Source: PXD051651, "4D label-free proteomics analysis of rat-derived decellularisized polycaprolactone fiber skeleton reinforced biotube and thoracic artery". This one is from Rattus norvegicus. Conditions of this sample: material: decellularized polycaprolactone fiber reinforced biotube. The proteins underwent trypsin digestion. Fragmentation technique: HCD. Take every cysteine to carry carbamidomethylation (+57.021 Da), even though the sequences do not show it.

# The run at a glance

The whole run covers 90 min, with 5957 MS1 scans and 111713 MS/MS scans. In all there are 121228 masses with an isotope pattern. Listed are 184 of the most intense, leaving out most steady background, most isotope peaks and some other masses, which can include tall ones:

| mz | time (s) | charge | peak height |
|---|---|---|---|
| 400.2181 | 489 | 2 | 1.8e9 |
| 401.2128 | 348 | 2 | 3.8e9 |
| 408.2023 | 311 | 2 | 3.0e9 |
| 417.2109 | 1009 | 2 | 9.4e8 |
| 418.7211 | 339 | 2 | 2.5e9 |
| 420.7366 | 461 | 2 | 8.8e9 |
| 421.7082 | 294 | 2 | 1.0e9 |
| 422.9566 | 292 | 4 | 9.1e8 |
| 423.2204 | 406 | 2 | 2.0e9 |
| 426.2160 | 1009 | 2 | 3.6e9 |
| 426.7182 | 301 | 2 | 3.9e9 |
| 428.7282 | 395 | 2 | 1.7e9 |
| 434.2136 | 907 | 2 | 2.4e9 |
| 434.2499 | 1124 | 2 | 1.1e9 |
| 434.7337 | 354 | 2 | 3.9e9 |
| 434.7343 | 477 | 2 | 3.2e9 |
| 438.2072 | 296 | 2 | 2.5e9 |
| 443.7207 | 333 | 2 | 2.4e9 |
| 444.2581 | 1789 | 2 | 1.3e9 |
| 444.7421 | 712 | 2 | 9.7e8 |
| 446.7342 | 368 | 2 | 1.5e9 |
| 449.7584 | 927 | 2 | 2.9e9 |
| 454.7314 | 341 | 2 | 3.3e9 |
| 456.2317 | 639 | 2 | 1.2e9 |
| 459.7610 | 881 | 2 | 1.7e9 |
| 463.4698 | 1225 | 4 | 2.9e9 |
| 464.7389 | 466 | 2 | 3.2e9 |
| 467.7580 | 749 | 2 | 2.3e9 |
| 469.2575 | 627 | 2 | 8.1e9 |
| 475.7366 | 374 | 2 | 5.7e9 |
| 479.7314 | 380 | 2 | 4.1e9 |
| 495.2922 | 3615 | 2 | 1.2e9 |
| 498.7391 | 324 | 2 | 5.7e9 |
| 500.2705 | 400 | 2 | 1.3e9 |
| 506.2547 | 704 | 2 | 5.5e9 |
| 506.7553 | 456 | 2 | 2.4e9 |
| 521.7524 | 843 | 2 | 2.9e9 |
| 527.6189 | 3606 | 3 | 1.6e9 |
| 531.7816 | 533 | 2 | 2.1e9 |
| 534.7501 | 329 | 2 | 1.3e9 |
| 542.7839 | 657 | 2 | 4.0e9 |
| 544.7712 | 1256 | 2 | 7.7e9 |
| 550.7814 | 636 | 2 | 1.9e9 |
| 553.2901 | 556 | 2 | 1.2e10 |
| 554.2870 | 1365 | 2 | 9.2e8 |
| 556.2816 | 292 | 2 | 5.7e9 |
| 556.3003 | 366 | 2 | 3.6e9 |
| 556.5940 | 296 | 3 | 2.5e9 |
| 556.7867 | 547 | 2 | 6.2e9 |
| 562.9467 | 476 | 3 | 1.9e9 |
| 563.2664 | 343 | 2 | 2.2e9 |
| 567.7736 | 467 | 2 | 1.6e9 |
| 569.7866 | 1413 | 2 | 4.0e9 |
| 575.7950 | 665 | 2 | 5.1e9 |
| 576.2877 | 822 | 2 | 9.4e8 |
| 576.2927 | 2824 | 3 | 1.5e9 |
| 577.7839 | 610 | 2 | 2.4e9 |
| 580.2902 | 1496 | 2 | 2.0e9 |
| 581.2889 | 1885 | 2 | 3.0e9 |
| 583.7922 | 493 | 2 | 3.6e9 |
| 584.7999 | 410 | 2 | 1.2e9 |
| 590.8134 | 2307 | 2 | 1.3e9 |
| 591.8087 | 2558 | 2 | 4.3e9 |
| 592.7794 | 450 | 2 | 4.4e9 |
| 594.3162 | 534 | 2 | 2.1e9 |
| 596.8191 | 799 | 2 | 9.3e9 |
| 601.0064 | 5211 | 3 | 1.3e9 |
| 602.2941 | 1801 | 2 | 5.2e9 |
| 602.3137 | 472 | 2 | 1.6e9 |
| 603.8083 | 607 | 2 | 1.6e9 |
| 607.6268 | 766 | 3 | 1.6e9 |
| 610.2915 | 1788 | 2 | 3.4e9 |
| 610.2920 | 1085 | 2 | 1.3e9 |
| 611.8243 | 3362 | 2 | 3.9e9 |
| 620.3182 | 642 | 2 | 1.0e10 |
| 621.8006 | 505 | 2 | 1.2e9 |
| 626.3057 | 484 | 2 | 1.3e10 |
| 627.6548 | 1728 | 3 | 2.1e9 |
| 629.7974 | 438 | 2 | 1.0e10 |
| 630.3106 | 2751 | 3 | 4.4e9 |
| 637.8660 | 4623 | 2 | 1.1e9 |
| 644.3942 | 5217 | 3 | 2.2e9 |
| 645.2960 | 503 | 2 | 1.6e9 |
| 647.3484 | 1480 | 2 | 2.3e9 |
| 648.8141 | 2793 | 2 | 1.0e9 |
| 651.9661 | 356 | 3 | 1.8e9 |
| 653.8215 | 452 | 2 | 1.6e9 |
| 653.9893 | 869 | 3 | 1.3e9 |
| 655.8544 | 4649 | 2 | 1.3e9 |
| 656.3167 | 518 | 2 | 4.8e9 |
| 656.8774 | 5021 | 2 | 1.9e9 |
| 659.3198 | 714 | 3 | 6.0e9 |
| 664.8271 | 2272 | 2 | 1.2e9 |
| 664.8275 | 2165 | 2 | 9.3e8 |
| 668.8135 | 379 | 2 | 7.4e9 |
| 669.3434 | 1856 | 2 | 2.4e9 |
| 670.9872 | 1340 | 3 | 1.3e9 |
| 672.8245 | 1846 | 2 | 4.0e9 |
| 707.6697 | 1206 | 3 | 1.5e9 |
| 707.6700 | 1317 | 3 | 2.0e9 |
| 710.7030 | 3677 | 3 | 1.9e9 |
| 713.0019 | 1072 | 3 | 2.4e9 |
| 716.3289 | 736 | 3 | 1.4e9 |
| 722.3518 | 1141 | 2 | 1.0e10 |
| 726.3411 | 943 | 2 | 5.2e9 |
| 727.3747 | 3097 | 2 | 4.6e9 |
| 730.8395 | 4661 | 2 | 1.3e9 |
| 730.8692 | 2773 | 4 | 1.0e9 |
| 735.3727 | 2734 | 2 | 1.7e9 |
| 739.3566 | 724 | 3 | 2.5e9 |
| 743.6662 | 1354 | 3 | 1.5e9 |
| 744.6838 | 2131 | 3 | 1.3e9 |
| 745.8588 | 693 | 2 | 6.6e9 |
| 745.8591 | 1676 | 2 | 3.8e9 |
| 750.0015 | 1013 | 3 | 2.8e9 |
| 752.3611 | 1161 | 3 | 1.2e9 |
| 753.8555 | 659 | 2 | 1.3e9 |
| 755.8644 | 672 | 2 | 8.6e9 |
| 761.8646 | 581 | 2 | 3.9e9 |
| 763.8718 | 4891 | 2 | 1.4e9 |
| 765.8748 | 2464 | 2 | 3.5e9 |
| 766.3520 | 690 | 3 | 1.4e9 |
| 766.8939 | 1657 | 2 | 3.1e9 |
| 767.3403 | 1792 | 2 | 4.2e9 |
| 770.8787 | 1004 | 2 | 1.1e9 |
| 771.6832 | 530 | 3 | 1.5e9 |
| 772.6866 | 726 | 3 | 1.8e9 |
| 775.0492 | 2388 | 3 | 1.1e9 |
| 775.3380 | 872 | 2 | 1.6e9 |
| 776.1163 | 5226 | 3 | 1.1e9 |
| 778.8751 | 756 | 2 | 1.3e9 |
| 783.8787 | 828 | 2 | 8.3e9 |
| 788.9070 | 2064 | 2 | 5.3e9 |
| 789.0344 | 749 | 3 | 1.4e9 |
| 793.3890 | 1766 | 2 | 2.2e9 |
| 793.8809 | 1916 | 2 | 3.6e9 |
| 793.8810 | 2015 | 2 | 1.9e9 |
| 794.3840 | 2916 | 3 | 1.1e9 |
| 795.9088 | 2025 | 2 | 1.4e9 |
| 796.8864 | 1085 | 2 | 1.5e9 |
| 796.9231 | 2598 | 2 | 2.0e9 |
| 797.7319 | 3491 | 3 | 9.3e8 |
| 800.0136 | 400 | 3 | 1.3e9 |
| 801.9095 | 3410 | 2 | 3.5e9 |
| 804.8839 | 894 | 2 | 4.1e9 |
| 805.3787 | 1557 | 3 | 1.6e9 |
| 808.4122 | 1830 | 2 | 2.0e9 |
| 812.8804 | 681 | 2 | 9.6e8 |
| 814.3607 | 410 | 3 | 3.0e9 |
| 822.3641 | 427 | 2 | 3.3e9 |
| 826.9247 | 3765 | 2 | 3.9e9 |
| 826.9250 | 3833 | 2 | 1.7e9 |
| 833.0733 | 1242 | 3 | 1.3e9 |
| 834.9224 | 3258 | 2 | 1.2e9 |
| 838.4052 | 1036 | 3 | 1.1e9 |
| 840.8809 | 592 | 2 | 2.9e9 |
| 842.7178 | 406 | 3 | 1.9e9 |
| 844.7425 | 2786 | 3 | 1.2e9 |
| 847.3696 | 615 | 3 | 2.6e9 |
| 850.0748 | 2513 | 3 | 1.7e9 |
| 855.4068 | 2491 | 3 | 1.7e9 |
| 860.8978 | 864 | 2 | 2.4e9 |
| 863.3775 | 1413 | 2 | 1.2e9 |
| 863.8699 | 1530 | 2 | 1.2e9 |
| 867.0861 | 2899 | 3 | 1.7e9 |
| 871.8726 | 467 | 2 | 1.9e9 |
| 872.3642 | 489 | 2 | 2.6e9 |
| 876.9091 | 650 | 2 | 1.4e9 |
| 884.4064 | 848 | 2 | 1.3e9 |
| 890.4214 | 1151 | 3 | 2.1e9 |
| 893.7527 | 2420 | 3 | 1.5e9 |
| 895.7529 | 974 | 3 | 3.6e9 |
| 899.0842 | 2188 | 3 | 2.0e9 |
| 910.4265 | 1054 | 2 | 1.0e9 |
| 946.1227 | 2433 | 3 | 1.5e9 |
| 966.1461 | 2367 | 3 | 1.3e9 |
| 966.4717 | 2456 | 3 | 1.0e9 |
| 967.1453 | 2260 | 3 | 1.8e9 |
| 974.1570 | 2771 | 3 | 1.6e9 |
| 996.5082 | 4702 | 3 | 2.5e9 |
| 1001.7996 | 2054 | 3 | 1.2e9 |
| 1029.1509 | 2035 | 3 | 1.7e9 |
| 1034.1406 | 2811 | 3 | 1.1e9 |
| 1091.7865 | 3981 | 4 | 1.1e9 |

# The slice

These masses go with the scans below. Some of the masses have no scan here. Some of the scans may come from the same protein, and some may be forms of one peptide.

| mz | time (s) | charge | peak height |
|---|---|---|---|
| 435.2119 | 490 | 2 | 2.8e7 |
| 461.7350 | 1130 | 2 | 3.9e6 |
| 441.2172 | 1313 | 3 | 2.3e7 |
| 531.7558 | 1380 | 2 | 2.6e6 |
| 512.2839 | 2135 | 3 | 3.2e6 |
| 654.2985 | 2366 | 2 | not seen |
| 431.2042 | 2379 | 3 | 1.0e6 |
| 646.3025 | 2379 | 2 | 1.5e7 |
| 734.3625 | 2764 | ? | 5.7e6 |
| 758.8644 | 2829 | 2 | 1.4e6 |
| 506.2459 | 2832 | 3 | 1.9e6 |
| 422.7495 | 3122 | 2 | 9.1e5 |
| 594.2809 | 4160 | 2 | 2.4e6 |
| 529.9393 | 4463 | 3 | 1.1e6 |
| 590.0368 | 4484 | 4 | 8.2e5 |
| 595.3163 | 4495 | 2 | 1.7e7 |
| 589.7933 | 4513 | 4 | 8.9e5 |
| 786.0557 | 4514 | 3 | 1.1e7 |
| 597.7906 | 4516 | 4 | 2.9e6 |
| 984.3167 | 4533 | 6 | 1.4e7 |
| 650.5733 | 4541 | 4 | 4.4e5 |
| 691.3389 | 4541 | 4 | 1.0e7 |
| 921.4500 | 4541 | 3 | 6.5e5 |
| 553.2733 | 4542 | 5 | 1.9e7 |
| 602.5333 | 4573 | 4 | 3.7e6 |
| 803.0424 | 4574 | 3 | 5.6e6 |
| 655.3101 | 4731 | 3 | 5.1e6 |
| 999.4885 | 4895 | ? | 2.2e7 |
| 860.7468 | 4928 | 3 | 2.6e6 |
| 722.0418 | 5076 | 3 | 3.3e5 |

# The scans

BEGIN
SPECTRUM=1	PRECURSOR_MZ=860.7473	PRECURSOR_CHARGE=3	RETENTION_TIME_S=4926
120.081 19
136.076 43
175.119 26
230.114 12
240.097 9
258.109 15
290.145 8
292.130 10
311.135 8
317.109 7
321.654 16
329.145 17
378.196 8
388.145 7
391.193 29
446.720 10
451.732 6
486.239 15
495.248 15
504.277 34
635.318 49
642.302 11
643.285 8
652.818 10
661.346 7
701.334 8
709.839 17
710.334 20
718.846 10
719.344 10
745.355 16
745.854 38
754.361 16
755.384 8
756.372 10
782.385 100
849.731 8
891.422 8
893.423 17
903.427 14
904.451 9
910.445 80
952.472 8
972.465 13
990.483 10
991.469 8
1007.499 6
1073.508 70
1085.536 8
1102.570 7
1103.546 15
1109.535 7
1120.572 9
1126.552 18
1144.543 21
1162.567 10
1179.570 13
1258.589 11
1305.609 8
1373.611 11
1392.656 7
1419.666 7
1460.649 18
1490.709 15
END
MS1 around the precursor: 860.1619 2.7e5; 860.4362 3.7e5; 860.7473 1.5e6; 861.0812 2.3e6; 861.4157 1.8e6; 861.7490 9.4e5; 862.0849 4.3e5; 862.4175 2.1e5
Labelled peaks: 175.119 is y1+, 290.145 is y2+, 391.193 is y3+, 504.277 is y4+, 635.318 is y5+, 782.385 is y6+, 910.445 is y7+, 1073.508 is y8+, 1144.543 is y9+, 1258.589 is y10+, 1373.611 is y11+, 1460.649 is y12+, 1126.552 is y19++, 258.109 is b2+, 329.145 is b3+, 1007.499 is b9+, 1120.572 is b10+, 718.846 is b13++, 754.361 is b14++, 893.423 is y7-NH3+, 446.720 is y7-H2O++, 240.097 is b2-H2O+, 311.135 is b3-H2O+, 642.302 is b6-H2O+, 643.285 is b6-NH3+, 321.654 is b6-H2O++, 755.384 is b7-H2O+, 756.372 is b7-NH3+, 378.196 is b7-H2O++, 903.427 is b8-NH3+, 451.732 is b8-H2O++, 495.248 is b9-H2O++, 1102.570 is b10-H2O+, 1103.546 is b10-NH3+, 1305.609 is b12-NH3+, 652.818 is b12-H2O++, 709.839 is b13-H2O++, 710.334 is b13-NH3++, 745.355 is b14-H2O++, 745.854 is b14-NH3++, 230.114 is a2+, 292.130 is internal-YQ, 317.109 is internal-SDN, 388.145 is internal-SDNA, 120.081 is imm(F), 136.076 is imm(Y), 719.344 is b13++ iso1
Likeliest peptide: QEAPPHIFSISDNAYQFMLTDR, confident
From: Myosin-4 (Myh4, Q29RW1) (or a close relative)

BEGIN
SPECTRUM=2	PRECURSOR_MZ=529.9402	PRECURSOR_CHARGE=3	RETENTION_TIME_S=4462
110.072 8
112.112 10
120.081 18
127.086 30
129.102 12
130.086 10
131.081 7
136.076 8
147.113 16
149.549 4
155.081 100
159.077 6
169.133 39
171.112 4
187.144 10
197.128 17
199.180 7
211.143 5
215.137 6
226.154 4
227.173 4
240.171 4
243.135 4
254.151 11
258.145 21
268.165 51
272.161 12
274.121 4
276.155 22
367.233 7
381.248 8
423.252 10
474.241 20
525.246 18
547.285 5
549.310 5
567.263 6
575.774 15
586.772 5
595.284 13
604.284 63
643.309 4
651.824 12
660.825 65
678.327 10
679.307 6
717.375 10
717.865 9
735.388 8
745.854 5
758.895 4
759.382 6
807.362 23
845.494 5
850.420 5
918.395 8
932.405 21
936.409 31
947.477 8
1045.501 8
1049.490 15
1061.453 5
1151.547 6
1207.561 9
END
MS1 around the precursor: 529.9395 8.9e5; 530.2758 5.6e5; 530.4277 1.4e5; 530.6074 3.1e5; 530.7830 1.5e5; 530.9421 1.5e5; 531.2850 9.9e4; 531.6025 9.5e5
Labelled peaks: 147.113 is y1+, 276.155 is y2+, 547.285 is y4+, 678.327 is y5+, 807.362 is y6+, 936.409 is y7+, 1049.490 is y8+, 525.246 is y8++, 575.774 is y9++, 1207.561 is y10+, 604.284 is y10++, 660.825 is y11++, 717.375 is y12++, 155.081 is b2+, 268.165 is b3+, 381.248 is b4+, 129.102 is y1-H2O+, 130.086 is y1-NH3+, 258.145 is y2-H2O+, 918.395 is y7-H2O+, 567.263 is y9-NH3++, 595.284 is y10-H2O++, 651.824 is y11-H2O++, 127.086 is a2+, 240.171 is a3+, 131.081 is internal-GT-CO, 159.077 is internal-GT, 171.112 is internal-GL, 187.144 is internal-TL-CO, 197.128 is internal-TL-H2O, 199.180 is internal-LL-CO, 215.137 is internal-TL, 227.173 is internal-LL, 243.135 is internal-LE, 254.151 is internal-LGT-H2O, 272.161 is internal-LGT
Likeliest peptide: (+26)-AGLLGTLEEMRDEK, fairly confident
From: Myosin-4 (Myh4, Q29RW1)

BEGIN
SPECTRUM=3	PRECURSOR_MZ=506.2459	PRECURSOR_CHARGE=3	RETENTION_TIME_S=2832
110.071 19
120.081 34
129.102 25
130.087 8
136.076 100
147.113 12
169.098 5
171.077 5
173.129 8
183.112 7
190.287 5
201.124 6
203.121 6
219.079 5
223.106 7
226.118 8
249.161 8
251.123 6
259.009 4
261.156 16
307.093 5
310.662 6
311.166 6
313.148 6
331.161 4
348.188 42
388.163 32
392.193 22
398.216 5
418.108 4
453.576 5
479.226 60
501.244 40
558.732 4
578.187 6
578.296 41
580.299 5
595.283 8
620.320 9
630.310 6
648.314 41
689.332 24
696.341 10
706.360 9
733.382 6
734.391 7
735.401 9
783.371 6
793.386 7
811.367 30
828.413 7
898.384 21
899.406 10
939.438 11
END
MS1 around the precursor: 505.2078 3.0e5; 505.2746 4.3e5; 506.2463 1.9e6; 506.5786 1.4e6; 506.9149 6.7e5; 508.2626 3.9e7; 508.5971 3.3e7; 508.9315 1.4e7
Labelled peaks: 147.113 is y1+, 261.156 is y2+, 348.188 is y3+, 479.226 is y4+, 578.296 is y5+, 706.360 is y6+, 388.163 is b3+, 501.244 is b4+, 251.123 is b4++, 648.314 is b5+, 811.367 is b6+, 939.438 is b7+, 129.102 is y1-H2O+, 130.087 is y1-NH3+, 331.161 is y3-NH3+, 689.332 is y6-NH3+, 630.310 is b5-H2O+, 223.106 is a2+, 620.320 is a5+, 219.079 is internal-MS, 398.216 is internal-HIF, 110.071 is imm(H), 120.081 is imm(F), 136.076 is imm(Y)
Likeliest peptide: SYHIFYQVMSNK, confident
From: Myosin-4 (Myh4, Q29RW1)

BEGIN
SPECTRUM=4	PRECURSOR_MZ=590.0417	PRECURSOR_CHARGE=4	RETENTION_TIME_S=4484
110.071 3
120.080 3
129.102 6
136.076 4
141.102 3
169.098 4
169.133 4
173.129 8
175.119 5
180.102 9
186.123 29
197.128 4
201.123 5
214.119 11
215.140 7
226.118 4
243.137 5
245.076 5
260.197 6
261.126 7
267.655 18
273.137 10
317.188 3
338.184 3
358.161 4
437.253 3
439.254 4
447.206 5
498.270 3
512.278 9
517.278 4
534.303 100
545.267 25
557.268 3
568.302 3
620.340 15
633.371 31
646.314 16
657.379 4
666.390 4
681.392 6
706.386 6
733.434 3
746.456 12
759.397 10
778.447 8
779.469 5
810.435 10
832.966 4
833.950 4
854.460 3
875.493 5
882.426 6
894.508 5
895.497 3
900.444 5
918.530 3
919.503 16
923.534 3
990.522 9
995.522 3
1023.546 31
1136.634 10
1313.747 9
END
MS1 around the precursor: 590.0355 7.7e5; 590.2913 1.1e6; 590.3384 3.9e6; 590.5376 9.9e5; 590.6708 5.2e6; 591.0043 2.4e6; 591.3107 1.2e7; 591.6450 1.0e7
Labelled peaks: 260.197 is y2+, 918.530 is y8+, 243.137 is b2+, 358.161 is b3+, 129.102 is y1-H2O+, 215.140 is a2+, 110.071 is imm(H), 136.076 is imm(Y)
Likeliest peptide: IEDMAMMTHLHEPAVLYN(deam)LK, doubtful / IEDMAMMTHLHEPAVLYNLK isolated at M+1, doubtful
From: Myosin-4 (Myh4, Q29RW1), if the peptide is right

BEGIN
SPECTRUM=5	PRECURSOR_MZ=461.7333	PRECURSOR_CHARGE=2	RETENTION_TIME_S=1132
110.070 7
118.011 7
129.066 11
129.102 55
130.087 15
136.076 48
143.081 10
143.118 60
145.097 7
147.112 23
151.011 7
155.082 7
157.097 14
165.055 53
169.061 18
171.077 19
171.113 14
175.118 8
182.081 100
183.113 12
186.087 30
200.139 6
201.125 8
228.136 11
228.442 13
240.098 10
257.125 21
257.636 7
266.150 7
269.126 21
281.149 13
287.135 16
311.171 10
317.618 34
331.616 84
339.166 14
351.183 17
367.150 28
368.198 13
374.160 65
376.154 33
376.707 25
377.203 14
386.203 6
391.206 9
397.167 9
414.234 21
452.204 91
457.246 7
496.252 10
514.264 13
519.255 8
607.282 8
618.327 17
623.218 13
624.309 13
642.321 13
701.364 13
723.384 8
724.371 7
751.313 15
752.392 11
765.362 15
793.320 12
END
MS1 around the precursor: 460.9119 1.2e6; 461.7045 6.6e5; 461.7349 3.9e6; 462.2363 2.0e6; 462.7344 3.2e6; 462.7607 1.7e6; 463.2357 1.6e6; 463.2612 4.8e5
Labelled peaks: 182.081 is y1+, 281.149 is y2+, 186.087 is b2+, 287.135 is b3+, 386.203 is b4+, 514.264 is b5+, 642.321 is b6+, 519.255 is y4-H2O+, 169.061 is b2-NH3+, 269.126 is b3-H2O+, 496.252 is b5-H2O+, 624.309 is b6-H2O+, 723.384 is b7-H2O+, 136.076 is imm(Y)
Likeliest peptide: GQTVQQVY, confident
From: Myosin-4 (Myh4, Q29RW1)

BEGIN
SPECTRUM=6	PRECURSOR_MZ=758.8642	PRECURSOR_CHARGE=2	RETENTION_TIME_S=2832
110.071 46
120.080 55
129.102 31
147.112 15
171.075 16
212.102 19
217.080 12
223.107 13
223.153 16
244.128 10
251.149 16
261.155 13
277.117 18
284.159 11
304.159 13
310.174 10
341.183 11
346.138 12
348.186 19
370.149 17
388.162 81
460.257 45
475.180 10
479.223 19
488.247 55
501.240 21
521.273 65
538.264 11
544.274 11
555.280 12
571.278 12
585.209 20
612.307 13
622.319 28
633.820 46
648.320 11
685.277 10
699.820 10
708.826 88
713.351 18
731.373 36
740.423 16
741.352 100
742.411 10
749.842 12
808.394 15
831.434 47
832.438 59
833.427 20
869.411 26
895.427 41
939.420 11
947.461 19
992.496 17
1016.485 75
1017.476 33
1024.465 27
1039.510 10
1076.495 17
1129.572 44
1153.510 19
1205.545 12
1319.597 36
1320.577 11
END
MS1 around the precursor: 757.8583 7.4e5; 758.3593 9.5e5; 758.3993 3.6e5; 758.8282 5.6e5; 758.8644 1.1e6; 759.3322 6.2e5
Same neutral mass as scan 3, in a different charge state and at about the same time. The peaks in common include scan 3's b3+, b4+, b5+, b7+, y1+, y2+, y3+ and y4+.
Labelled peaks: 147.112 is y1+, 261.155 is y2+, 348.186 is y3+, 479.223 is y4+, 869.411 is y7+, 1016.485 is y8+, 1129.572 is y9+, 633.820 is y10++, 388.162 is b3+, 501.240 is b4+, 648.320 is b5+, 939.420 is b7+, 129.102 is y1-H2O+, 244.128 is y2-NH3+, 370.149 is b3-H2O+, 223.107 is a2+, 538.264 is internal-FYQV, 110.071 is imm(H), 120.080 is imm(F)
Likeliest peptide: SYHIFYQVMSNK, confident
From: Myosin-4 (Myh4, Q29RW1)

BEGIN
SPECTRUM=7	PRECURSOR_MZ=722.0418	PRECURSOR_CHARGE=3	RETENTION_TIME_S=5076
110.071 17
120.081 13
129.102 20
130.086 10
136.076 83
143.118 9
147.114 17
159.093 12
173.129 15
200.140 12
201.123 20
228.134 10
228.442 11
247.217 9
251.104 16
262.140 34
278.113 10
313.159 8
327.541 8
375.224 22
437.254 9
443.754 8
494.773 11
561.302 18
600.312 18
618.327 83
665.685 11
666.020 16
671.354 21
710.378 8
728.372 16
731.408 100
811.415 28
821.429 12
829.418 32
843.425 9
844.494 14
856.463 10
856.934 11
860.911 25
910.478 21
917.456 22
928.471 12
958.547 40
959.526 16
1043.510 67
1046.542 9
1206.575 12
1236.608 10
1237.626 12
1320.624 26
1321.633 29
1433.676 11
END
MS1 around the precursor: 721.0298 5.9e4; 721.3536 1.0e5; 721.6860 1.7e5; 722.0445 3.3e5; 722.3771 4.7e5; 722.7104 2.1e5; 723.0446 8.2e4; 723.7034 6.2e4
Labelled peaks: 147.114 is y1+, 262.140 is y2+, 375.224 is y3+, 561.302 is y4+, 618.327 is y5+, 731.408 is y6+, 844.494 is y7+, 958.547 is y8+, 1236.608 is y10+, 201.123 is b2+, 437.254 is b4+, 600.312 is b5+, 671.354 is b6+, 728.372 is b7+, 829.418 is b8+, 1043.510 is b10+, 1206.575 is b11+, 1320.624 is b12+, 129.102 is y1-H2O+, 130.086 is y1-NH3+, 811.415 is b8-H2O+, 910.478 is b9-H2O+, 173.129 is a2+, 200.140 is internal-NI-CO, 228.134 is internal-NI, 278.113 is internal-YN, 110.071 is imm(H), 136.076 is imm(Y), 159.093 is imm(W), 1321.633 is b12+ iso1
Likeliest peptide: SLVHYAGTVDYNIIGWLDK, confident
From: Myosin-4 (Myh4, Q29RW1)

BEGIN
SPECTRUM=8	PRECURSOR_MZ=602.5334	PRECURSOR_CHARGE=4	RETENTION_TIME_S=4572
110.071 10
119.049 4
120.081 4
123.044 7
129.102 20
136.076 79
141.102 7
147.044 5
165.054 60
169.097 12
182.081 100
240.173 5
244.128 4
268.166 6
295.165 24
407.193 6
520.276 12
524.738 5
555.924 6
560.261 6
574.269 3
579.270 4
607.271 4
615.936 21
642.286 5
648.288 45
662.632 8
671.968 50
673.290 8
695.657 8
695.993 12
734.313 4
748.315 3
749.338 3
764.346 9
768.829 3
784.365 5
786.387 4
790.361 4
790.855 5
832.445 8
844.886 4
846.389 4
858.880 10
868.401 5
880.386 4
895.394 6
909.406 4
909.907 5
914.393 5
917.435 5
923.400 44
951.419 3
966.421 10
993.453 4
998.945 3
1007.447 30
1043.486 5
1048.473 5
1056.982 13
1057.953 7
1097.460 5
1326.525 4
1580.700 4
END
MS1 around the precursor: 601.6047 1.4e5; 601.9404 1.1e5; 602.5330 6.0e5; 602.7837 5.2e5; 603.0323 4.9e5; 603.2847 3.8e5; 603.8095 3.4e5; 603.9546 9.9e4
Labelled peaks: 182.081 is y1+, 295.165 is y2+, 407.193 is b3+, 520.276 is b4+, 764.346 is b6+, 895.394 is b7+, 966.421 is b8+, 1097.460 is b9+, 858.880 is b14++, 923.400 is b15++, 615.936 is b15+++, 648.288 is b16+++, 1007.447 is b17++, 671.968 is b17+++, 1056.982 is b18++, 914.393 is b15-H2O++, 1048.473 is b18-NH3++, 141.102 is internal-PA-CO, 169.097 is internal-PA, 244.128 is internal-DK, 268.166 is internal-PAV, 110.071 is imm(H), 136.076 is imm(Y)
Likeliest peptide: YDKIEDMAMMTHLHEPAVLY, confident
From: Myosin-4 (Myh4, Q29RW1)

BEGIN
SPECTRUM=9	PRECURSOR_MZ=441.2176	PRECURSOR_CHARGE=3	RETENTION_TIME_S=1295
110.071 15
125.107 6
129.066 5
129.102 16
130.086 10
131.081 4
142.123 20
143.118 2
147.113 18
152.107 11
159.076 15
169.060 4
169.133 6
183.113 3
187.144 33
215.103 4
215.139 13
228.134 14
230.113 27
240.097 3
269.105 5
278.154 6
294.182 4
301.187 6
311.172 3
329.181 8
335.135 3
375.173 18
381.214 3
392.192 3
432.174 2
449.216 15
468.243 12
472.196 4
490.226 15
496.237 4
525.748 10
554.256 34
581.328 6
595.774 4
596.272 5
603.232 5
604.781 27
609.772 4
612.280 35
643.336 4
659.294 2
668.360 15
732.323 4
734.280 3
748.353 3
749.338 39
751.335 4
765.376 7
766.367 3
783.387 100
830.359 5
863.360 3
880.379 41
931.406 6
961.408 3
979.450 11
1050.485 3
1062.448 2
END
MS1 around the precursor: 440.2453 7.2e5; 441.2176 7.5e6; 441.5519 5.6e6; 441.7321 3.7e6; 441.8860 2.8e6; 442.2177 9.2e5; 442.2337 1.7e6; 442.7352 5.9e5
Labelled peaks: 147.113 is y1+, 278.154 is y2+, 392.192 is y3+, 449.216 is y4+, 612.280 is y5+, 749.338 is y6+, 375.173 is y6++, 880.379 is y7+, 979.450 is y8+, 490.226 is y8++, 1050.485 is y9+, 525.748 is y9++, 554.256 is y10++, 604.781 is y11++, 215.139 is b2+, 129.102 is y1-H2O+, 130.086 is y1-NH3+, 863.360 is y7-NH3+, 595.774 is y11-H2O++, 596.272 is y11-NH3++, 187.144 is a2+, 129.066 is internal-GA, 131.081 is internal-TG-CO, 159.076 is internal-TG, 228.134 is internal-GAV, 230.113 is internal-TGA, 269.105 is internal-MH, 329.181 is internal-TGAV, 335.135 is internal-YGN, 472.196 is internal-HYGN, 110.071 is imm(H)
Likeliest peptide: LTGAVMHYGNMK, confident
From: Myosin-4 (Myh4, Q29RW1) (or a close relative)

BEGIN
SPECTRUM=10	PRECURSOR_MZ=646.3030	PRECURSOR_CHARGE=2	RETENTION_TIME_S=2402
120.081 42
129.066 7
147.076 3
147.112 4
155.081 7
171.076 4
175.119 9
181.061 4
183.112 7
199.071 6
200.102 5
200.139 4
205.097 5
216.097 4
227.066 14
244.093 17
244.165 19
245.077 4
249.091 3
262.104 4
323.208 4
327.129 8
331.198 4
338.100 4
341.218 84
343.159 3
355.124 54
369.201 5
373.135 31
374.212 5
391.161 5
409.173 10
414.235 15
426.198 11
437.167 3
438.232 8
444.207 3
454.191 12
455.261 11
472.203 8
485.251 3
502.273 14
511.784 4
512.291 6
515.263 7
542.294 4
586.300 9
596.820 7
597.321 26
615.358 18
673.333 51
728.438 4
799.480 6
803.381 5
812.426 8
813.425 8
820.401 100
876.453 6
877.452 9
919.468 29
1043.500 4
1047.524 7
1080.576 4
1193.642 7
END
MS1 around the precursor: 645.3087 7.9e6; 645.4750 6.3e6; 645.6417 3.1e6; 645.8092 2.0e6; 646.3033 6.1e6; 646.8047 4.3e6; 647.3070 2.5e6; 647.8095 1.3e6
Labelled peaks: 147.112 is y1+, 244.165 is y2+, 341.218 is y3+, 455.261 is y4+, 586.300 is y5+, 673.333 is y6+, 820.401 is y7+, 919.468 is y8+, 1047.524 is y9+, 245.077 is b2+, 373.135 is b3+, 472.203 is b4+, 323.208 is y3-H2O+, 438.232 is y4-NH3+, 803.381 is y7-NH3+, 515.263 is y9-H2O++, 227.066 is b2-H2O+, 355.124 is b3-H2O+, 454.191 is b4-H2O+, 444.207 is a4+, 216.097 is internal-DQ-CO, 244.093 is internal-DQ, 343.159 is internal-DQV, 120.081 is imm(F)
Likeliest peptide: EDQVFSMNPPK, confident
From: Myosin-4 (Myh4, Q29RW1)

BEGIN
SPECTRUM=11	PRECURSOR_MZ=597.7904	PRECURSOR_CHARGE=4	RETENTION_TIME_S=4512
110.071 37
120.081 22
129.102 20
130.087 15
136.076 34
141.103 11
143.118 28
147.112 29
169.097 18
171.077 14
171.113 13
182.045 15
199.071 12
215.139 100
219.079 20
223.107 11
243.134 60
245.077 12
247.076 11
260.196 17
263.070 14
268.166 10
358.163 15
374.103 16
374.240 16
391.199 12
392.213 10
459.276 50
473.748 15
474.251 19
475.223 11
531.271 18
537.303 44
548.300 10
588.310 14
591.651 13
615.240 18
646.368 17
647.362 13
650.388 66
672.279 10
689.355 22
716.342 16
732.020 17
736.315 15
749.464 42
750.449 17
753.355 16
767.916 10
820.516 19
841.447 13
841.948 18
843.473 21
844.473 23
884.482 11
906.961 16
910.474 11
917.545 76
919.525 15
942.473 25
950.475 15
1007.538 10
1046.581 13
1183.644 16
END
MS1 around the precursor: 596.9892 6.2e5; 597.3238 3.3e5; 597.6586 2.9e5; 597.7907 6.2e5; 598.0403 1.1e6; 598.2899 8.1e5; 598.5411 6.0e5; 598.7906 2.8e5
Labelled peaks: 147.112 is y1+, 260.196 is y2+, 374.240 is y3+, 537.303 is y4+, 650.388 is y5+, 749.464 is y6+, 917.545 is y8+, 459.276 is y8++, 1046.581 is y9+, 1183.644 is y10+, 767.916 is y13++, 841.447 is y14++, 906.961 is y15++, 942.473 is y16++, 243.134 is b2+, 358.163 is b3+, 129.102 is y1-H2O+, 130.087 is y1-NH3+, 910.474 is y16-CH4SO++, 215.139 is a2+, 141.103 is internal-PA-CO, 143.118 is internal-AV-CO, 169.097 is internal-PA, 171.113 is internal-AV, 219.079 is internal-M(ox)A, 245.077 is internal-ED, 263.070 is internal-DM(ox), 268.166 is internal-PAV, 391.199 is internal-LYN, 110.071 is imm(H), 136.076 is imm(Y), 841.948 is y14++ iso1
Likeliest peptide: IEDM(ox)AMM(ox)THLHEPAVLYNLK, leaning / IEDMAM(ox)M(ox)THLHEPAVLYNLK, doubtful / IEDM(ox)AM(ox)MTHLHEPAVLYNLK, doubtful
From: Myosin-4 (Myh4, Q29RW1)

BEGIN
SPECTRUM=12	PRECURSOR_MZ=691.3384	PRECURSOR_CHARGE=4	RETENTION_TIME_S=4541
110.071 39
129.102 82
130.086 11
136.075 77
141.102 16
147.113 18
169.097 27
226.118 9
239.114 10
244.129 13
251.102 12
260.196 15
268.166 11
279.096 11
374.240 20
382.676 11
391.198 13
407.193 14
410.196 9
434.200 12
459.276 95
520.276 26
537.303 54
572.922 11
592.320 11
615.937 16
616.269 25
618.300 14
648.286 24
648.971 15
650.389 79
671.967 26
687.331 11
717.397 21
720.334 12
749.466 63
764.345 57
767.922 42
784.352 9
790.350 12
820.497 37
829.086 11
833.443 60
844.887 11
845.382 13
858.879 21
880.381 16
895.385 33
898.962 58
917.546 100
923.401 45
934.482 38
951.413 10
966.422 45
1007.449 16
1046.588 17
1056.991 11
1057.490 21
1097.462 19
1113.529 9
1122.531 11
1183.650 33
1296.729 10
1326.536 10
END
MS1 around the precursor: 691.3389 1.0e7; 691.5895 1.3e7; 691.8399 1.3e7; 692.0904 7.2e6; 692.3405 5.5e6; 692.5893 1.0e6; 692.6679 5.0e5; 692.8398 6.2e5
Against scan 8, this peptide measures about 355.22 Da heavier. Shared peaks include that scan's b8+, b9+, b14++, b15++, b15+++, b16+++, b17++ and b17+++. Moved by the same mass: that scan's y1+ to 537.303 (y4+ here), y2+ to 650.389 (y5+ here).
Labelled peaks: 147.113 is y1+, 260.196 is y2+, 374.240 is y3+, 537.303 is y4+, 650.389 is y5+, 820.497 is y7+, 917.546 is y8+, 459.276 is y8++, 1046.588 is y9+, 1183.650 is y10+, 1296.729 is y11+, 717.397 is y12++, 767.922 is y13++, 833.443 is y14++, 898.962 is y15++, 934.482 is y16++, 279.096 is b2+, 407.193 is b3+, 520.276 is b4+, 764.345 is b6+, 382.676 is b6++, 895.385 is b7+, 966.422 is b8+, 1097.462 is b9+, 790.350 is b13++, 858.879 is b14++, 572.922 is b14+++, 923.401 is b15++, 615.937 is b15+++, 648.286 is b16+++, 1007.449 is b17++, 671.967 is b17+++, 1113.529 is b19++, 129.102 is y1-H2O+, 130.086 is y1-NH3+, 251.102 is a2+, 141.102 is internal-PA-CO, 169.097 is internal-PA, 239.114 is internal-TH, 244.129 is internal-DK, 268.166 is internal-PAV, 391.198 is internal-LYN, 110.071 is imm(H), 136.075 is imm(Y), 616.269 is b15+++ iso1
Likeliest peptide: YDKIEDMAMMTHLHEPAVLYNLK, confident
From: Myosin-4 (Myh4, Q29RW1)

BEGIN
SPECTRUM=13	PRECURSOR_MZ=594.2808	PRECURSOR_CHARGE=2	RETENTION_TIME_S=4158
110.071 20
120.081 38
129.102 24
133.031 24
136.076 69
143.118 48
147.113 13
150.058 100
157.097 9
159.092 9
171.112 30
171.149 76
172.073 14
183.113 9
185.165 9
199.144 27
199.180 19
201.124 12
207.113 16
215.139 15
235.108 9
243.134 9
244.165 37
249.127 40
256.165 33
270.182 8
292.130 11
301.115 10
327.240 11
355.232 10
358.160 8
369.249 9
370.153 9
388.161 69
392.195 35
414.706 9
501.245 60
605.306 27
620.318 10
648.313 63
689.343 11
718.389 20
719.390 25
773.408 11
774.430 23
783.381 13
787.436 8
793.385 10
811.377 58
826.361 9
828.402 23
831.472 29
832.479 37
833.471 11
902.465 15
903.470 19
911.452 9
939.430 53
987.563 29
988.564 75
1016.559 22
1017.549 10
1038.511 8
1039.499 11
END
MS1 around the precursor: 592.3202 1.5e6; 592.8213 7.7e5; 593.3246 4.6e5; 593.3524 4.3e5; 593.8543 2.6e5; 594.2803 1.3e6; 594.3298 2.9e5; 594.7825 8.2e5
Relative to scan 6, this peptide measures about 329.17 Da lighter. Shared peaks include scan 6's b3+, b4+, b5+ and b7+. Shifted by that mass: that scan's y4+ to 150.058 (y1+ here).
Labelled peaks: 150.058 is y1+, 249.127 is y2+, 388.161 is b3+, 501.245 is b4+, 648.313 is b5+, 811.377 is b6+, 939.430 is b7+, 1038.511 is b8+, 783.381 is y6-NH3+, 370.153 is b3-H2O+, 620.318 is a5+, 110.071 is imm(H), 120.081 is imm(F), 136.076 is imm(Y)
Likeliest peptide: SYHIFYQVM, confident
From: Myosin-4 (Myh4, Q29RW1)

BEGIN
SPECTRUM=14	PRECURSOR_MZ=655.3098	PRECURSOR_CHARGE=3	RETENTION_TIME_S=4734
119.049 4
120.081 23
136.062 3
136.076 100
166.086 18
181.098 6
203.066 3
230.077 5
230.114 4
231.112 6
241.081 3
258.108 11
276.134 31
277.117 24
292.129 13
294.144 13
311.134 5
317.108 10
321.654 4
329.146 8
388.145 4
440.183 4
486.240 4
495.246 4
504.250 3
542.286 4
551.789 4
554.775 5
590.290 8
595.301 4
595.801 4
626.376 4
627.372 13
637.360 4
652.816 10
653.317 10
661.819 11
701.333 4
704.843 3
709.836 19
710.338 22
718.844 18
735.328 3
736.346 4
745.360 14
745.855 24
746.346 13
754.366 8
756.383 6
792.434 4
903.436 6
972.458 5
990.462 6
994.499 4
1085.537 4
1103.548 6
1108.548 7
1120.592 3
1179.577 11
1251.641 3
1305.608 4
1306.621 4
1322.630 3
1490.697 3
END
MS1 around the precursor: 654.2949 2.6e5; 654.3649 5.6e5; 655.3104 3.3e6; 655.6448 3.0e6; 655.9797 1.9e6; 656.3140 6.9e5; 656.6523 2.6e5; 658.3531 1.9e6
Compared with scan 1, the neutral mass is about 616.31 Da lighter. The peaks in common include scan 1's b2+, b3+, b10+, b13++ and b14++.
Labelled peaks: 166.086 is y1+, 294.144 is y2+, 258.108 is b2+, 329.146 is b3+, 504.250 is b9++, 1120.592 is b10+, 1322.630 is b12+, 661.819 is b12++, 718.844 is b13++, 754.366 is b14++, 276.134 is y2-H2O+, 277.117 is y2-NH3+, 440.183 is y3-NH3+, 241.081 is b2-NH3+, 311.134 is b3-H2O+, 321.654 is b6-H2O++, 903.436 is b8-NH3+, 990.462 is b9-NH3+, 495.246 is b9-H2O++, 1103.548 is b10-NH3+, 551.789 is b10-H2O++, 595.301 is b11-H2O++, 595.801 is b11-NH3++, 1305.608 is b12-NH3+, 652.816 is b12-H2O++, 653.317 is b12-NH3++, 709.836 is b13-H2O++, 710.338 is b13-NH3++, 1490.697 is b14-NH3+, 745.360 is b14-H2O++, 745.855 is b14-NH3++, 230.114 is a2+, 203.066 is internal-SD, 230.077 is internal-DN, 292.129 is internal-YQ, 317.108 is internal-SDN, 388.145 is internal-SDNA, 120.081 is imm(F), 136.076 is imm(Y), 1306.621 is b12-NH3+ iso1
Likeliest peptide: QEAPPHIFSISDNAYQF, confident
From: Myosin-4 (Myh4, Q29RW1) (or a close relative)

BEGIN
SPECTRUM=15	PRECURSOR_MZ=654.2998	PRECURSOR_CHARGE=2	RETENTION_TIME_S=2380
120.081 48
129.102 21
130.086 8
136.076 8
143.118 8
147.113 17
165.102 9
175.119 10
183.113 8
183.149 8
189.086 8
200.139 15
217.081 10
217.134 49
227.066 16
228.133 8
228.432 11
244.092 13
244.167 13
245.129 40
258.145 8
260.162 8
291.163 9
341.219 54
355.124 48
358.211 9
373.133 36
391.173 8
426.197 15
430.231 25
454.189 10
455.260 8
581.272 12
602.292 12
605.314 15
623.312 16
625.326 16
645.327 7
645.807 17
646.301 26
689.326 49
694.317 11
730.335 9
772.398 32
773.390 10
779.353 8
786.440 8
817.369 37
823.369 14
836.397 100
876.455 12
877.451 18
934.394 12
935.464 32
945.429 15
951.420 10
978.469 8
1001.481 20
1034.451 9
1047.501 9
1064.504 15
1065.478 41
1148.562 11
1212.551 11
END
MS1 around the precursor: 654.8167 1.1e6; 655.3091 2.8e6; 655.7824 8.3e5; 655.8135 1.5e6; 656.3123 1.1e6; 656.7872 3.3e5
Relative to scan 10, the neutral mass is about 15.99 Da heavier. Shared peaks include scan 10's b3+, y1+, y2+, y3+ and y4+. Shifted by that mass: scan 10's y5+ to 602.292, y6+ to 689.326, y7+ to 836.397, y8+ to 935.464.
Labelled peaks: 147.113 is y1+, 244.167 is y2+, 341.219 is y3+, 455.260 is y4+, 602.292 is y5+, 689.326 is y6+, 836.397 is y7+, 935.464 is y8+, 373.133 is b3+, 129.102 is y1-H2O+, 130.086 is y1-NH3+, 625.326 is y6-CH4SO+, 772.398 is y7-CH4SO+, 227.066 is b2-H2O+, 355.124 is b3-H2O+, 454.189 is b4-H2O+, 217.081 is a2+, 120.081 is imm(F)
Likeliest peptide: EDQVFSM(ox)NPPK, confident
From: Myosin-4 (Myh4, Q29RW1)

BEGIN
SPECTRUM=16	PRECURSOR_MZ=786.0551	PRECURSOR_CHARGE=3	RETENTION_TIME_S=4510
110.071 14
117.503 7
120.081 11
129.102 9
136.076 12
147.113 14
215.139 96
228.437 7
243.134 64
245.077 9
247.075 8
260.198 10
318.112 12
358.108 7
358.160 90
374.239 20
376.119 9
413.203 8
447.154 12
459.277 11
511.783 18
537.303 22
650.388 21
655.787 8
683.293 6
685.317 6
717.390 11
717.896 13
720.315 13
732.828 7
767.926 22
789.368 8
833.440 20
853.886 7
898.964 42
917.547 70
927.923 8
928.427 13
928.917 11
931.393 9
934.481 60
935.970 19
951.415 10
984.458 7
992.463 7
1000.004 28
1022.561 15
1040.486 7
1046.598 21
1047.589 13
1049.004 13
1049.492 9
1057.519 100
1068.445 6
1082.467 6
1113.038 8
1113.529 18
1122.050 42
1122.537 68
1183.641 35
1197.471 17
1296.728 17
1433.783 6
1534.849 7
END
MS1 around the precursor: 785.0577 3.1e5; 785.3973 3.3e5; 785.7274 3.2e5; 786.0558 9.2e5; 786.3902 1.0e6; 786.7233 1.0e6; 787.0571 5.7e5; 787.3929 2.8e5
Compared with scan 12, the neutral mass is about 406.18 Da lighter. The peaks in common include scan 12's y9+, y10+, y11+, y12++, y13++, y14++, y15++ and y16++. Shifted by that mass, divided by the ion's charge: scan 12's b6+ to 358.160 (b3+ here), b14++ to 655.787 (b11++ here), b15++ to 720.315 (b12++ here).
Labelled peaks: 147.113 is y1+, 260.198 is y2+, 374.239 is y3+, 537.303 is y4+, 650.388 is y5+, 917.547 is y8+, 459.277 is y8++, 1046.598 is y9+, 1183.641 is y10+, 1296.728 is y11+, 1433.783 is y12+, 717.390 is y12++, 1534.849 is y13+, 767.926 is y13++, 833.440 is y14++, 898.964 is y15++, 934.481 is y16++, 1000.004 is y17++, 1057.519 is y18++, 1122.050 is y19++, 243.134 is b2+, 358.160 is b3+, 655.787 is b11++, 720.315 is b12++, 853.886 is b15++, 1049.004 is b18++, 129.102 is y1-H2O+, 1113.038 is y19-H2O++, 1113.529 is y19-NH3++, 1040.486 is b18-NH3++, 215.139 is a2+, 245.077 is internal-ED, 247.075 is internal-DM, 318.112 is internal-DMA, 358.108 is internal-EDM-H2O, 376.119 is internal-EDM, 447.154 is internal-EDMA, 110.071 is imm(H), 136.076 is imm(Y), 717.896 is y12++ iso1
Likeliest peptide: IEDMAMMTHLHEPAVLYNLK, confident
From: Myosin-4 (Myh4, Q29RW1)

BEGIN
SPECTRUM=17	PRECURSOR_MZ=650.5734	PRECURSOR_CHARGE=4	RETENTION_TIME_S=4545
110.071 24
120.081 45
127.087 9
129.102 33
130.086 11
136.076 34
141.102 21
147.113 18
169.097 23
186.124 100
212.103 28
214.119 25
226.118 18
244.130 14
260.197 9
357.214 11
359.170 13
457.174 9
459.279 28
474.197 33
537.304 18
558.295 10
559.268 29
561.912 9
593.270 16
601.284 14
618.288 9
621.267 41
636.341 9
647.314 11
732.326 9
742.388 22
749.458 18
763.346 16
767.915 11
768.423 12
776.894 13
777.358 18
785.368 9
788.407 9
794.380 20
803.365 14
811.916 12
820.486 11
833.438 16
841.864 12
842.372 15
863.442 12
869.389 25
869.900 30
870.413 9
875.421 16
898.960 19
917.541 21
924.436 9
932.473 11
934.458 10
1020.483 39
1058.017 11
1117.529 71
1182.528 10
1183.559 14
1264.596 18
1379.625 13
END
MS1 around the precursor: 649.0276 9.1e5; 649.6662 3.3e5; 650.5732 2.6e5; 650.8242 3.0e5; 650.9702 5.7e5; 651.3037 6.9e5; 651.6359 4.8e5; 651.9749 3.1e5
Relative to scan 12, this peptide measures about 163.06 Da lighter. The two peak together, so the shorter may have broken off the longer in the ion source. The peaks in common include scan 12's y2+, y4+, y7+, y8+, y8++, y13++, y14++ and y15++. Shifted by that mass: that scan's b3+ to 244.130 (b2+ here), b4+ to 357.214 (b3+ here), b6+ to 601.284 (b5+ here), b7+ to 732.326 (b6+ here), b8+ to 803.365 (b7+ here).
Labelled peaks: 147.113 is y1+, 260.197 is y2+, 537.304 is y4+, 749.458 is y6+, 820.486 is y7+, 917.541 is y8+, 459.279 is y8++, 767.915 is y13++, 833.438 is y14++, 898.960 is y15++, 244.130 is b2+, 357.214 is b3+, 601.284 is b5+, 732.326 is b6+, 803.365 is b7+, 777.358 is b13++, 841.864 is b14++, 129.102 is y1-H2O+, 130.086 is y1-NH3+, 226.118 is b2-H2O+, 110.071 is imm(H), 136.076 is imm(Y), 768.423 is y13++ iso1, 842.372 is b14++ iso1
Likeliest peptide: DKIEDMAMMTHLHEPAVLYNLK, confident
From: Myosin-4 (Myh4, Q29RW1)

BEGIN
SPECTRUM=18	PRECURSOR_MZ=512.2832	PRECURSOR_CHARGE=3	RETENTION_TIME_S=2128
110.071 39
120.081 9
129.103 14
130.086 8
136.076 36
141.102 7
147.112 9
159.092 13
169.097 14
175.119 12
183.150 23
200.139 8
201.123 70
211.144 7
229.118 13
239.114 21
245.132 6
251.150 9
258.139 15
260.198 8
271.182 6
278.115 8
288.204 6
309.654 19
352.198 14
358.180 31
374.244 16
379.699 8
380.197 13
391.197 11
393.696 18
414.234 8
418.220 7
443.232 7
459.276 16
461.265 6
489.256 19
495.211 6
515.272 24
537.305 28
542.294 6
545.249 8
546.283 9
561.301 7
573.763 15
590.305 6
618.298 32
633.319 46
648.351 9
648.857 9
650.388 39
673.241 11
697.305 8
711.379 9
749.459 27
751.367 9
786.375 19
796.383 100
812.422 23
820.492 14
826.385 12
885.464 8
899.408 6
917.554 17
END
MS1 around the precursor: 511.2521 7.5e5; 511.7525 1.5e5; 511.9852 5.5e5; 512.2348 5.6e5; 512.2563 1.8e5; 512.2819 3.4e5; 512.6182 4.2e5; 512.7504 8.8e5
Against scan 16, the neutral mass is about 821.32 Da lighter. Recurring here: that scan's y1+, y2+, y3+, y4+, y5+, y8+ and y8++. Shifted by that mass, divided by the ion's charge: that scan's b11++ to 245.132 (b4++ here), b12++ to 309.654 (b5++ here), b15++ to 443.232 (b8++ here).
Labelled peaks: 147.112 is y1+, 260.198 is y2+, 374.244 is y3+, 537.305 is y4+, 650.388 is y5+, 749.459 is y6+, 820.492 is y7+, 917.554 is y8+, 459.276 is y8++, 648.857 is y11++, 239.114 is b2+, 352.198 is b3+, 489.256 is b4+, 245.132 is b4++, 618.298 is b5+, 309.654 is b5++, 358.180 is b6++, 786.375 is b7+, 393.696 is b7++, 885.464 is b8+, 443.232 is b8++, 129.103 is y1-H2O+, 130.086 is y1-NH3+, 461.265 is a4+, 590.305 is a5+, 141.102 is internal-PA-CO, 169.097 is internal-PA, 251.150 is internal-HL, 278.115 is internal-YN, 391.197 is internal-LYN, 110.071 is imm(H), 136.076 is imm(Y)
Likeliest peptide: THLHEPAVLYNLK, confident
From: Myosin-4 (Myh4, Q29RW1)

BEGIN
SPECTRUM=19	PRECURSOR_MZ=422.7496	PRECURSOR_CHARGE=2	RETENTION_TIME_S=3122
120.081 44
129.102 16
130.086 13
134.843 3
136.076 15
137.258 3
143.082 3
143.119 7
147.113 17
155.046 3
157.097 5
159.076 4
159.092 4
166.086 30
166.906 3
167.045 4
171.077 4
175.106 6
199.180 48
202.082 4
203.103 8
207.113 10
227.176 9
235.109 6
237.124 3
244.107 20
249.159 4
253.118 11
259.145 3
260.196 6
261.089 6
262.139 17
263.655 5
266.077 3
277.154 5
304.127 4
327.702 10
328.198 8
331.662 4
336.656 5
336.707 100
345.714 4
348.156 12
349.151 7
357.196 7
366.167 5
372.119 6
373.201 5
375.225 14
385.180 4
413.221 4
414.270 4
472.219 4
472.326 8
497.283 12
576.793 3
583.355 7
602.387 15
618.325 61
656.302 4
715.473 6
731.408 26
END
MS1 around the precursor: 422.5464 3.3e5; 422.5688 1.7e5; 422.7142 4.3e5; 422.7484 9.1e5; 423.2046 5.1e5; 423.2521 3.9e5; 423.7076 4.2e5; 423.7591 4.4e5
Against scan 7, the neutral mass is about 1319.62 Da lighter. Recurring here: that scan's y1+, y2+, y3+, y5+ and y6+.
Labelled peaks: 147.113 is y1+, 262.139 is y2+, 375.225 is y3+, 618.325 is y5+, 731.408 is y6+, 227.176 is b2+, 583.355 is b5+, 129.102 is y1-H2O+, 130.086 is y1-NH3+, 199.180 is a2+, 472.219 is internal-GWLD, 159.092 is imm(W)
Likeliest peptide: IIGWLDK, fairly confident
From: Myosin-4 (Myh4, Q29RW1)

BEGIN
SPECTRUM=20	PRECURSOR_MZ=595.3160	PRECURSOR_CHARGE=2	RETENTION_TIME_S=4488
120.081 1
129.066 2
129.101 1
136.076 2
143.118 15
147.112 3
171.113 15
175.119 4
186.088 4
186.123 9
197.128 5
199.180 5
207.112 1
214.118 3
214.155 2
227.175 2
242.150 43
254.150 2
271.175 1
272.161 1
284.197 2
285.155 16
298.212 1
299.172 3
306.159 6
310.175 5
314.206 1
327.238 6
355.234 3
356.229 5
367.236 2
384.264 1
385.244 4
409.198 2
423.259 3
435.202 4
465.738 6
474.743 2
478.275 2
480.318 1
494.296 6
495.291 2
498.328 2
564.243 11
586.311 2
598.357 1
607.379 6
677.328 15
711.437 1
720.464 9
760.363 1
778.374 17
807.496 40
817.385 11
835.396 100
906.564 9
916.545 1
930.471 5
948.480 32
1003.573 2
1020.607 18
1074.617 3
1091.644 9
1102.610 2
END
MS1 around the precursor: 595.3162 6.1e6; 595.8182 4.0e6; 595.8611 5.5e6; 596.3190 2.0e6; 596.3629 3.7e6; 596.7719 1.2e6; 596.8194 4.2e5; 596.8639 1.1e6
Labelled peaks: 175.119 is y1+, 306.159 is y2+, 435.202 is y3+, 564.243 is y4+, 677.328 is y5+, 778.374 is y6+, 835.396 is y7+, 948.480 is y8+, 474.743 is y8++, 129.066 is b2+, 242.150 is b3+, 355.234 is b4+, 760.363 is y6-H2O+, 817.385 is y7-H2O+, 409.198 is y7-H2O++, 930.471 is y8-H2O+, 465.738 is y8-H2O++, 495.291 is b6-H2O+, 214.155 is a3+, 327.238 is a4+, 586.311 is p-H2O++, 199.180 is internal-LL-CO, 227.175 is internal-LL, 254.150 is internal-LGT-H2O, 272.161 is internal-LGT, 284.197 is internal-GLL, 385.244 is internal-LLGT
Likeliest peptide: AGLLGTLEEMR, confident
From: Myosin-4 (Myh4, Q29RW1) (or a close relative)
Looks chimeric with: VANVSLLALYK, 2+, precursor 595.86. Ions: 147.112 is y1+, 171.113 is b2+, 285.155 is b3+, 310.175 is y2+, 423.259 is y3+, 494.296 is y4+, 607.379 is y5+, 720.464 is y6+, 807.496 is y7+, 906.564 is y8+, 1020.607 is y9+, 1091.644 is y10+

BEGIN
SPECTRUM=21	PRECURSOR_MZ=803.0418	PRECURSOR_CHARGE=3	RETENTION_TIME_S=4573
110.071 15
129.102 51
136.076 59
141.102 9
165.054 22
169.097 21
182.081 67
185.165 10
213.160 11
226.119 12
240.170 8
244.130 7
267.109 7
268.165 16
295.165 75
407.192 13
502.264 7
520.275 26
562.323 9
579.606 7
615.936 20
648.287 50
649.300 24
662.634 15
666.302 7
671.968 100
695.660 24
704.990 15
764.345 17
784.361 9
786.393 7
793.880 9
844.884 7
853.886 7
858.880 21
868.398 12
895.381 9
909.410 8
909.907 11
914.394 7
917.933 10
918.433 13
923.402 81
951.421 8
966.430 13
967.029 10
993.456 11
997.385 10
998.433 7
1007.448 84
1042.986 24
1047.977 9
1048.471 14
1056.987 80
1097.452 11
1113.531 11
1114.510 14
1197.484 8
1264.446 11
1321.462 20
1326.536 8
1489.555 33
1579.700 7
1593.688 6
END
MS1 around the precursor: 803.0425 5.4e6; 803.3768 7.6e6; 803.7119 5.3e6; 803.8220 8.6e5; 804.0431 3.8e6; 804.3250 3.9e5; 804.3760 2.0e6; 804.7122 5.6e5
Same neutral mass as scan 8, at another charge and at about the same time. The peaks in common include scan 8's b7+, b8+, b14++, b15++, b17++, b18++, y1+ and y2+.
Labelled peaks: 182.081 is y1+, 295.165 is y2+, 562.323 is y5+, 407.192 is b3+, 520.275 is b4+, 764.345 is b6+, 895.381 is b7+, 966.430 is b8+, 1579.700 is b13+, 858.880 is b14++, 923.402 is b15++, 1007.448 is b17++, 1056.987 is b18++, 1113.531 is b19++, 502.264 is b4-H2O+, 914.394 is b15-H2O++, 998.433 is b17-H2O++, 1047.977 is b18-H2O++, 1048.471 is b18-NH3++, 141.102 is internal-PA-CO, 169.097 is internal-PA, 185.165 is internal-VL-CO, 213.160 is internal-VL, 244.130 is internal-DK, 267.109 is internal-HE, 268.165 is internal-PAV, 110.071 is imm(H), 136.076 is imm(Y)
Likeliest peptide: YDKIEDMAMMTHLHEPAVLY, confident
From: Myosin-4 (Myh4, Q29RW1)

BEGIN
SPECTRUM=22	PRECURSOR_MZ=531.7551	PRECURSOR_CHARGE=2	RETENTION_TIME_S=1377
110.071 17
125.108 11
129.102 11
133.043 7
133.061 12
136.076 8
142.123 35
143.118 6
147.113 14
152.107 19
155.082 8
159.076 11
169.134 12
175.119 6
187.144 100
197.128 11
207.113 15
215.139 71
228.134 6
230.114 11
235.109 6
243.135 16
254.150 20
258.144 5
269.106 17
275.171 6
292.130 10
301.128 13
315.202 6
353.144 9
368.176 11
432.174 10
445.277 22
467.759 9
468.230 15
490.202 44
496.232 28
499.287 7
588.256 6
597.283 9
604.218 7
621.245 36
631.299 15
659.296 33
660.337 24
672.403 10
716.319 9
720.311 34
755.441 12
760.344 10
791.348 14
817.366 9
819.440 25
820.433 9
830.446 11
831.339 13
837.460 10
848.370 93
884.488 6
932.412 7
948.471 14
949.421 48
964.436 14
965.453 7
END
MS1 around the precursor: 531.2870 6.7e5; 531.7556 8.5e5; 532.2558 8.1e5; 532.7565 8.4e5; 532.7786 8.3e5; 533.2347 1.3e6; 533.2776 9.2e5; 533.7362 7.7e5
Compared with scan 9, this peptide measures about 259.14 Da lighter. Shared peaks include scan 9's b2+. Shifted by that mass: that scan's y3+ to 133.061 (y1+ here), y5+ to 353.144 (y3+ here), y6+ to 490.202 (y4+ here), y7+ to 621.245 (y5+ here), y8+ to 720.311 (y6+ here).
Labelled peaks: 133.061 is y1+, 353.144 is y3+, 490.202 is y4+, 621.245 is y5+, 720.311 is y6+, 791.348 is y7+, 848.370 is y8+, 949.421 is y9+, 215.139 is b2+, 604.218 is y5-NH3+, 831.339 is y8-NH3+, 197.128 is b2-H2O+, 254.150 is b3-H2O+, 187.144 is a2+, 159.076 is internal-TG, 228.134 is internal-GAV, 230.114 is internal-TGA, 269.106 is internal-MH, 301.128 is internal-HY, 368.176 is internal-VMH, 110.071 is imm(H), 136.076 is imm(Y)
Likeliest peptide: LTGAVMHYGN, confident
From: Myosin-4 (Myh4, Q29RW1) (or a close relative)

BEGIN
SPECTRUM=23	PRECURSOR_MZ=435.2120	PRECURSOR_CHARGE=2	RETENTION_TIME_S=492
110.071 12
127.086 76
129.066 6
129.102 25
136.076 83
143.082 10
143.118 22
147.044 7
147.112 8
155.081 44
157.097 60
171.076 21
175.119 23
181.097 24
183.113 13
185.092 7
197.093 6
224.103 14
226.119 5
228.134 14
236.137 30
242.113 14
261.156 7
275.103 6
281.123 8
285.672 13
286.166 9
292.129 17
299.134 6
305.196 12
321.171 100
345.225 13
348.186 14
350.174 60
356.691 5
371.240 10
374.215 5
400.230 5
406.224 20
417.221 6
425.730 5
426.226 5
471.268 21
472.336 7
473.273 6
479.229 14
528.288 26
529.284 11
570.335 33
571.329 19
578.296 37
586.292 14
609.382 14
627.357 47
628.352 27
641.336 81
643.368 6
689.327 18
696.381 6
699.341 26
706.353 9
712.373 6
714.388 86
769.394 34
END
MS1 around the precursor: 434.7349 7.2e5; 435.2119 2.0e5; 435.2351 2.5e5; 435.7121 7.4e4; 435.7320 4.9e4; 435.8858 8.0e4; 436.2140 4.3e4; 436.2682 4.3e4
Relative to scan 6, this peptide measures about 647.30 Da lighter. Recurring here: scan 6's y1+, y2+, y3+ and y4+.
Labelled peaks: 147.112 is y1+, 261.156 is y2+, 348.186 is y3+, 479.229 is y4+, 578.296 is y5+, 706.353 is y6+, 292.129 is b2+, 129.102 is y1-H2O+, 689.327 is y6-NH3+, 275.103 is b2-NH3+, 136.076 is imm(Y)
Likeliest peptide: YQVMSNK, fairly confident
From: Myosin-4 (Myh4, Q29RW1)

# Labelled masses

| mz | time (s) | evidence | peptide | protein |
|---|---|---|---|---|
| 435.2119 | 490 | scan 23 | YQVMSNK | Myh4 |
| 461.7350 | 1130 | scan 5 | GQTVQQVY | Myh4 |
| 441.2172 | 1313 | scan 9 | LTGAVMHYGNMK | Myh4 (or a close relative) |
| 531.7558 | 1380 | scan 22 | LTGAVMHYGN | Myh4 (or a close relative) |
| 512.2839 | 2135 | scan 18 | THLHEPAVLYNLK | Myh4 |
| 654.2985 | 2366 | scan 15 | EDQVFSM(ox)NPPK | Myh4 |
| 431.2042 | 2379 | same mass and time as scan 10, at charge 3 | EDQVFSMNPPK | Myh4 |
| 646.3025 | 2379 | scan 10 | EDQVFSMNPPK | Myh4 |
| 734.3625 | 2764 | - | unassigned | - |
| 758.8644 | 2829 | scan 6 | SYHIFYQVMSNK | Myh4 |
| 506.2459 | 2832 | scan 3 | SYHIFYQVMSNK | Myh4 |
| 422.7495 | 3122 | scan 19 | IIGWLDK | Myh4 |
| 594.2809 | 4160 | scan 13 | SYHIFYQVM | Myh4 |
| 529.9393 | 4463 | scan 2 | (+26)-AGLLGTLEEMRDEK | Myh4 |
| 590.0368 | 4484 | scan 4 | IEDMAMMTHLHEPAVLYN(deam)LK (only a guess) | Myh4, if the peptide is right |
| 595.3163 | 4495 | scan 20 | AGLLGTLEEMR | Myh4 (or a close relative) |
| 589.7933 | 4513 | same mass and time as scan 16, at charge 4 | IEDMAMMTHLHEPAVLYNLK | Myh4 |
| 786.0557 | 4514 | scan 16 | IEDMAMMTHLHEPAVLYNLK | Myh4 |
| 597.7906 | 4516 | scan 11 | IEDM(ox)AMM(ox)THLHEPAVLYNLK (site uncertain) | Myh4 |
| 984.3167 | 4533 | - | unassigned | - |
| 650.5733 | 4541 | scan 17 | DKIEDMAMMTHLHEPAVLYNLK | Myh4 |
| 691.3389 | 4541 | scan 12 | YDKIEDMAMMTHLHEPAVLYNLK | Myh4 |
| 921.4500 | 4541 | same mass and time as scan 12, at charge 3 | YDKIEDMAMMTHLHEPAVLYNLK | Myh4 |
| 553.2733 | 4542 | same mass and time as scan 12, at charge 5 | YDKIEDMAMMTHLHEPAVLYNLK | Myh4 |
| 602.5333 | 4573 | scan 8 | YDKIEDMAMMTHLHEPAVLY | Myh4 |
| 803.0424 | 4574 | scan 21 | YDKIEDMAMMTHLHEPAVLY | Myh4 |
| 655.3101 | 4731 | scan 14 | QEAPPHIFSISDNAYQF | Myh4 (or a close relative) |
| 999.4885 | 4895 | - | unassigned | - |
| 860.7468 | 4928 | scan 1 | QEAPPHIFSISDNAYQFMLTDR | Myh4 (or a close relative) |
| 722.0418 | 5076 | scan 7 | SLVHYAGTVDYNIIGWLDK | Myh4 |

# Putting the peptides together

- Scans 1, 2, 3, 5, 6, 7, 8, 9, 10, 11, 12, 13, 14, 15, 16, 17, 18, 19, 20, 21, 22 and 23: 18 peptides of Myosin-4 (Myh4, Q29RW1). These scans cover residues 74-107, 149-170, 285-296, 355-366, 417-424, 581-599 and 771-784 of its 1939 residues. 5 of the peptides could also come from a close relative. Scan 4 may belong here too.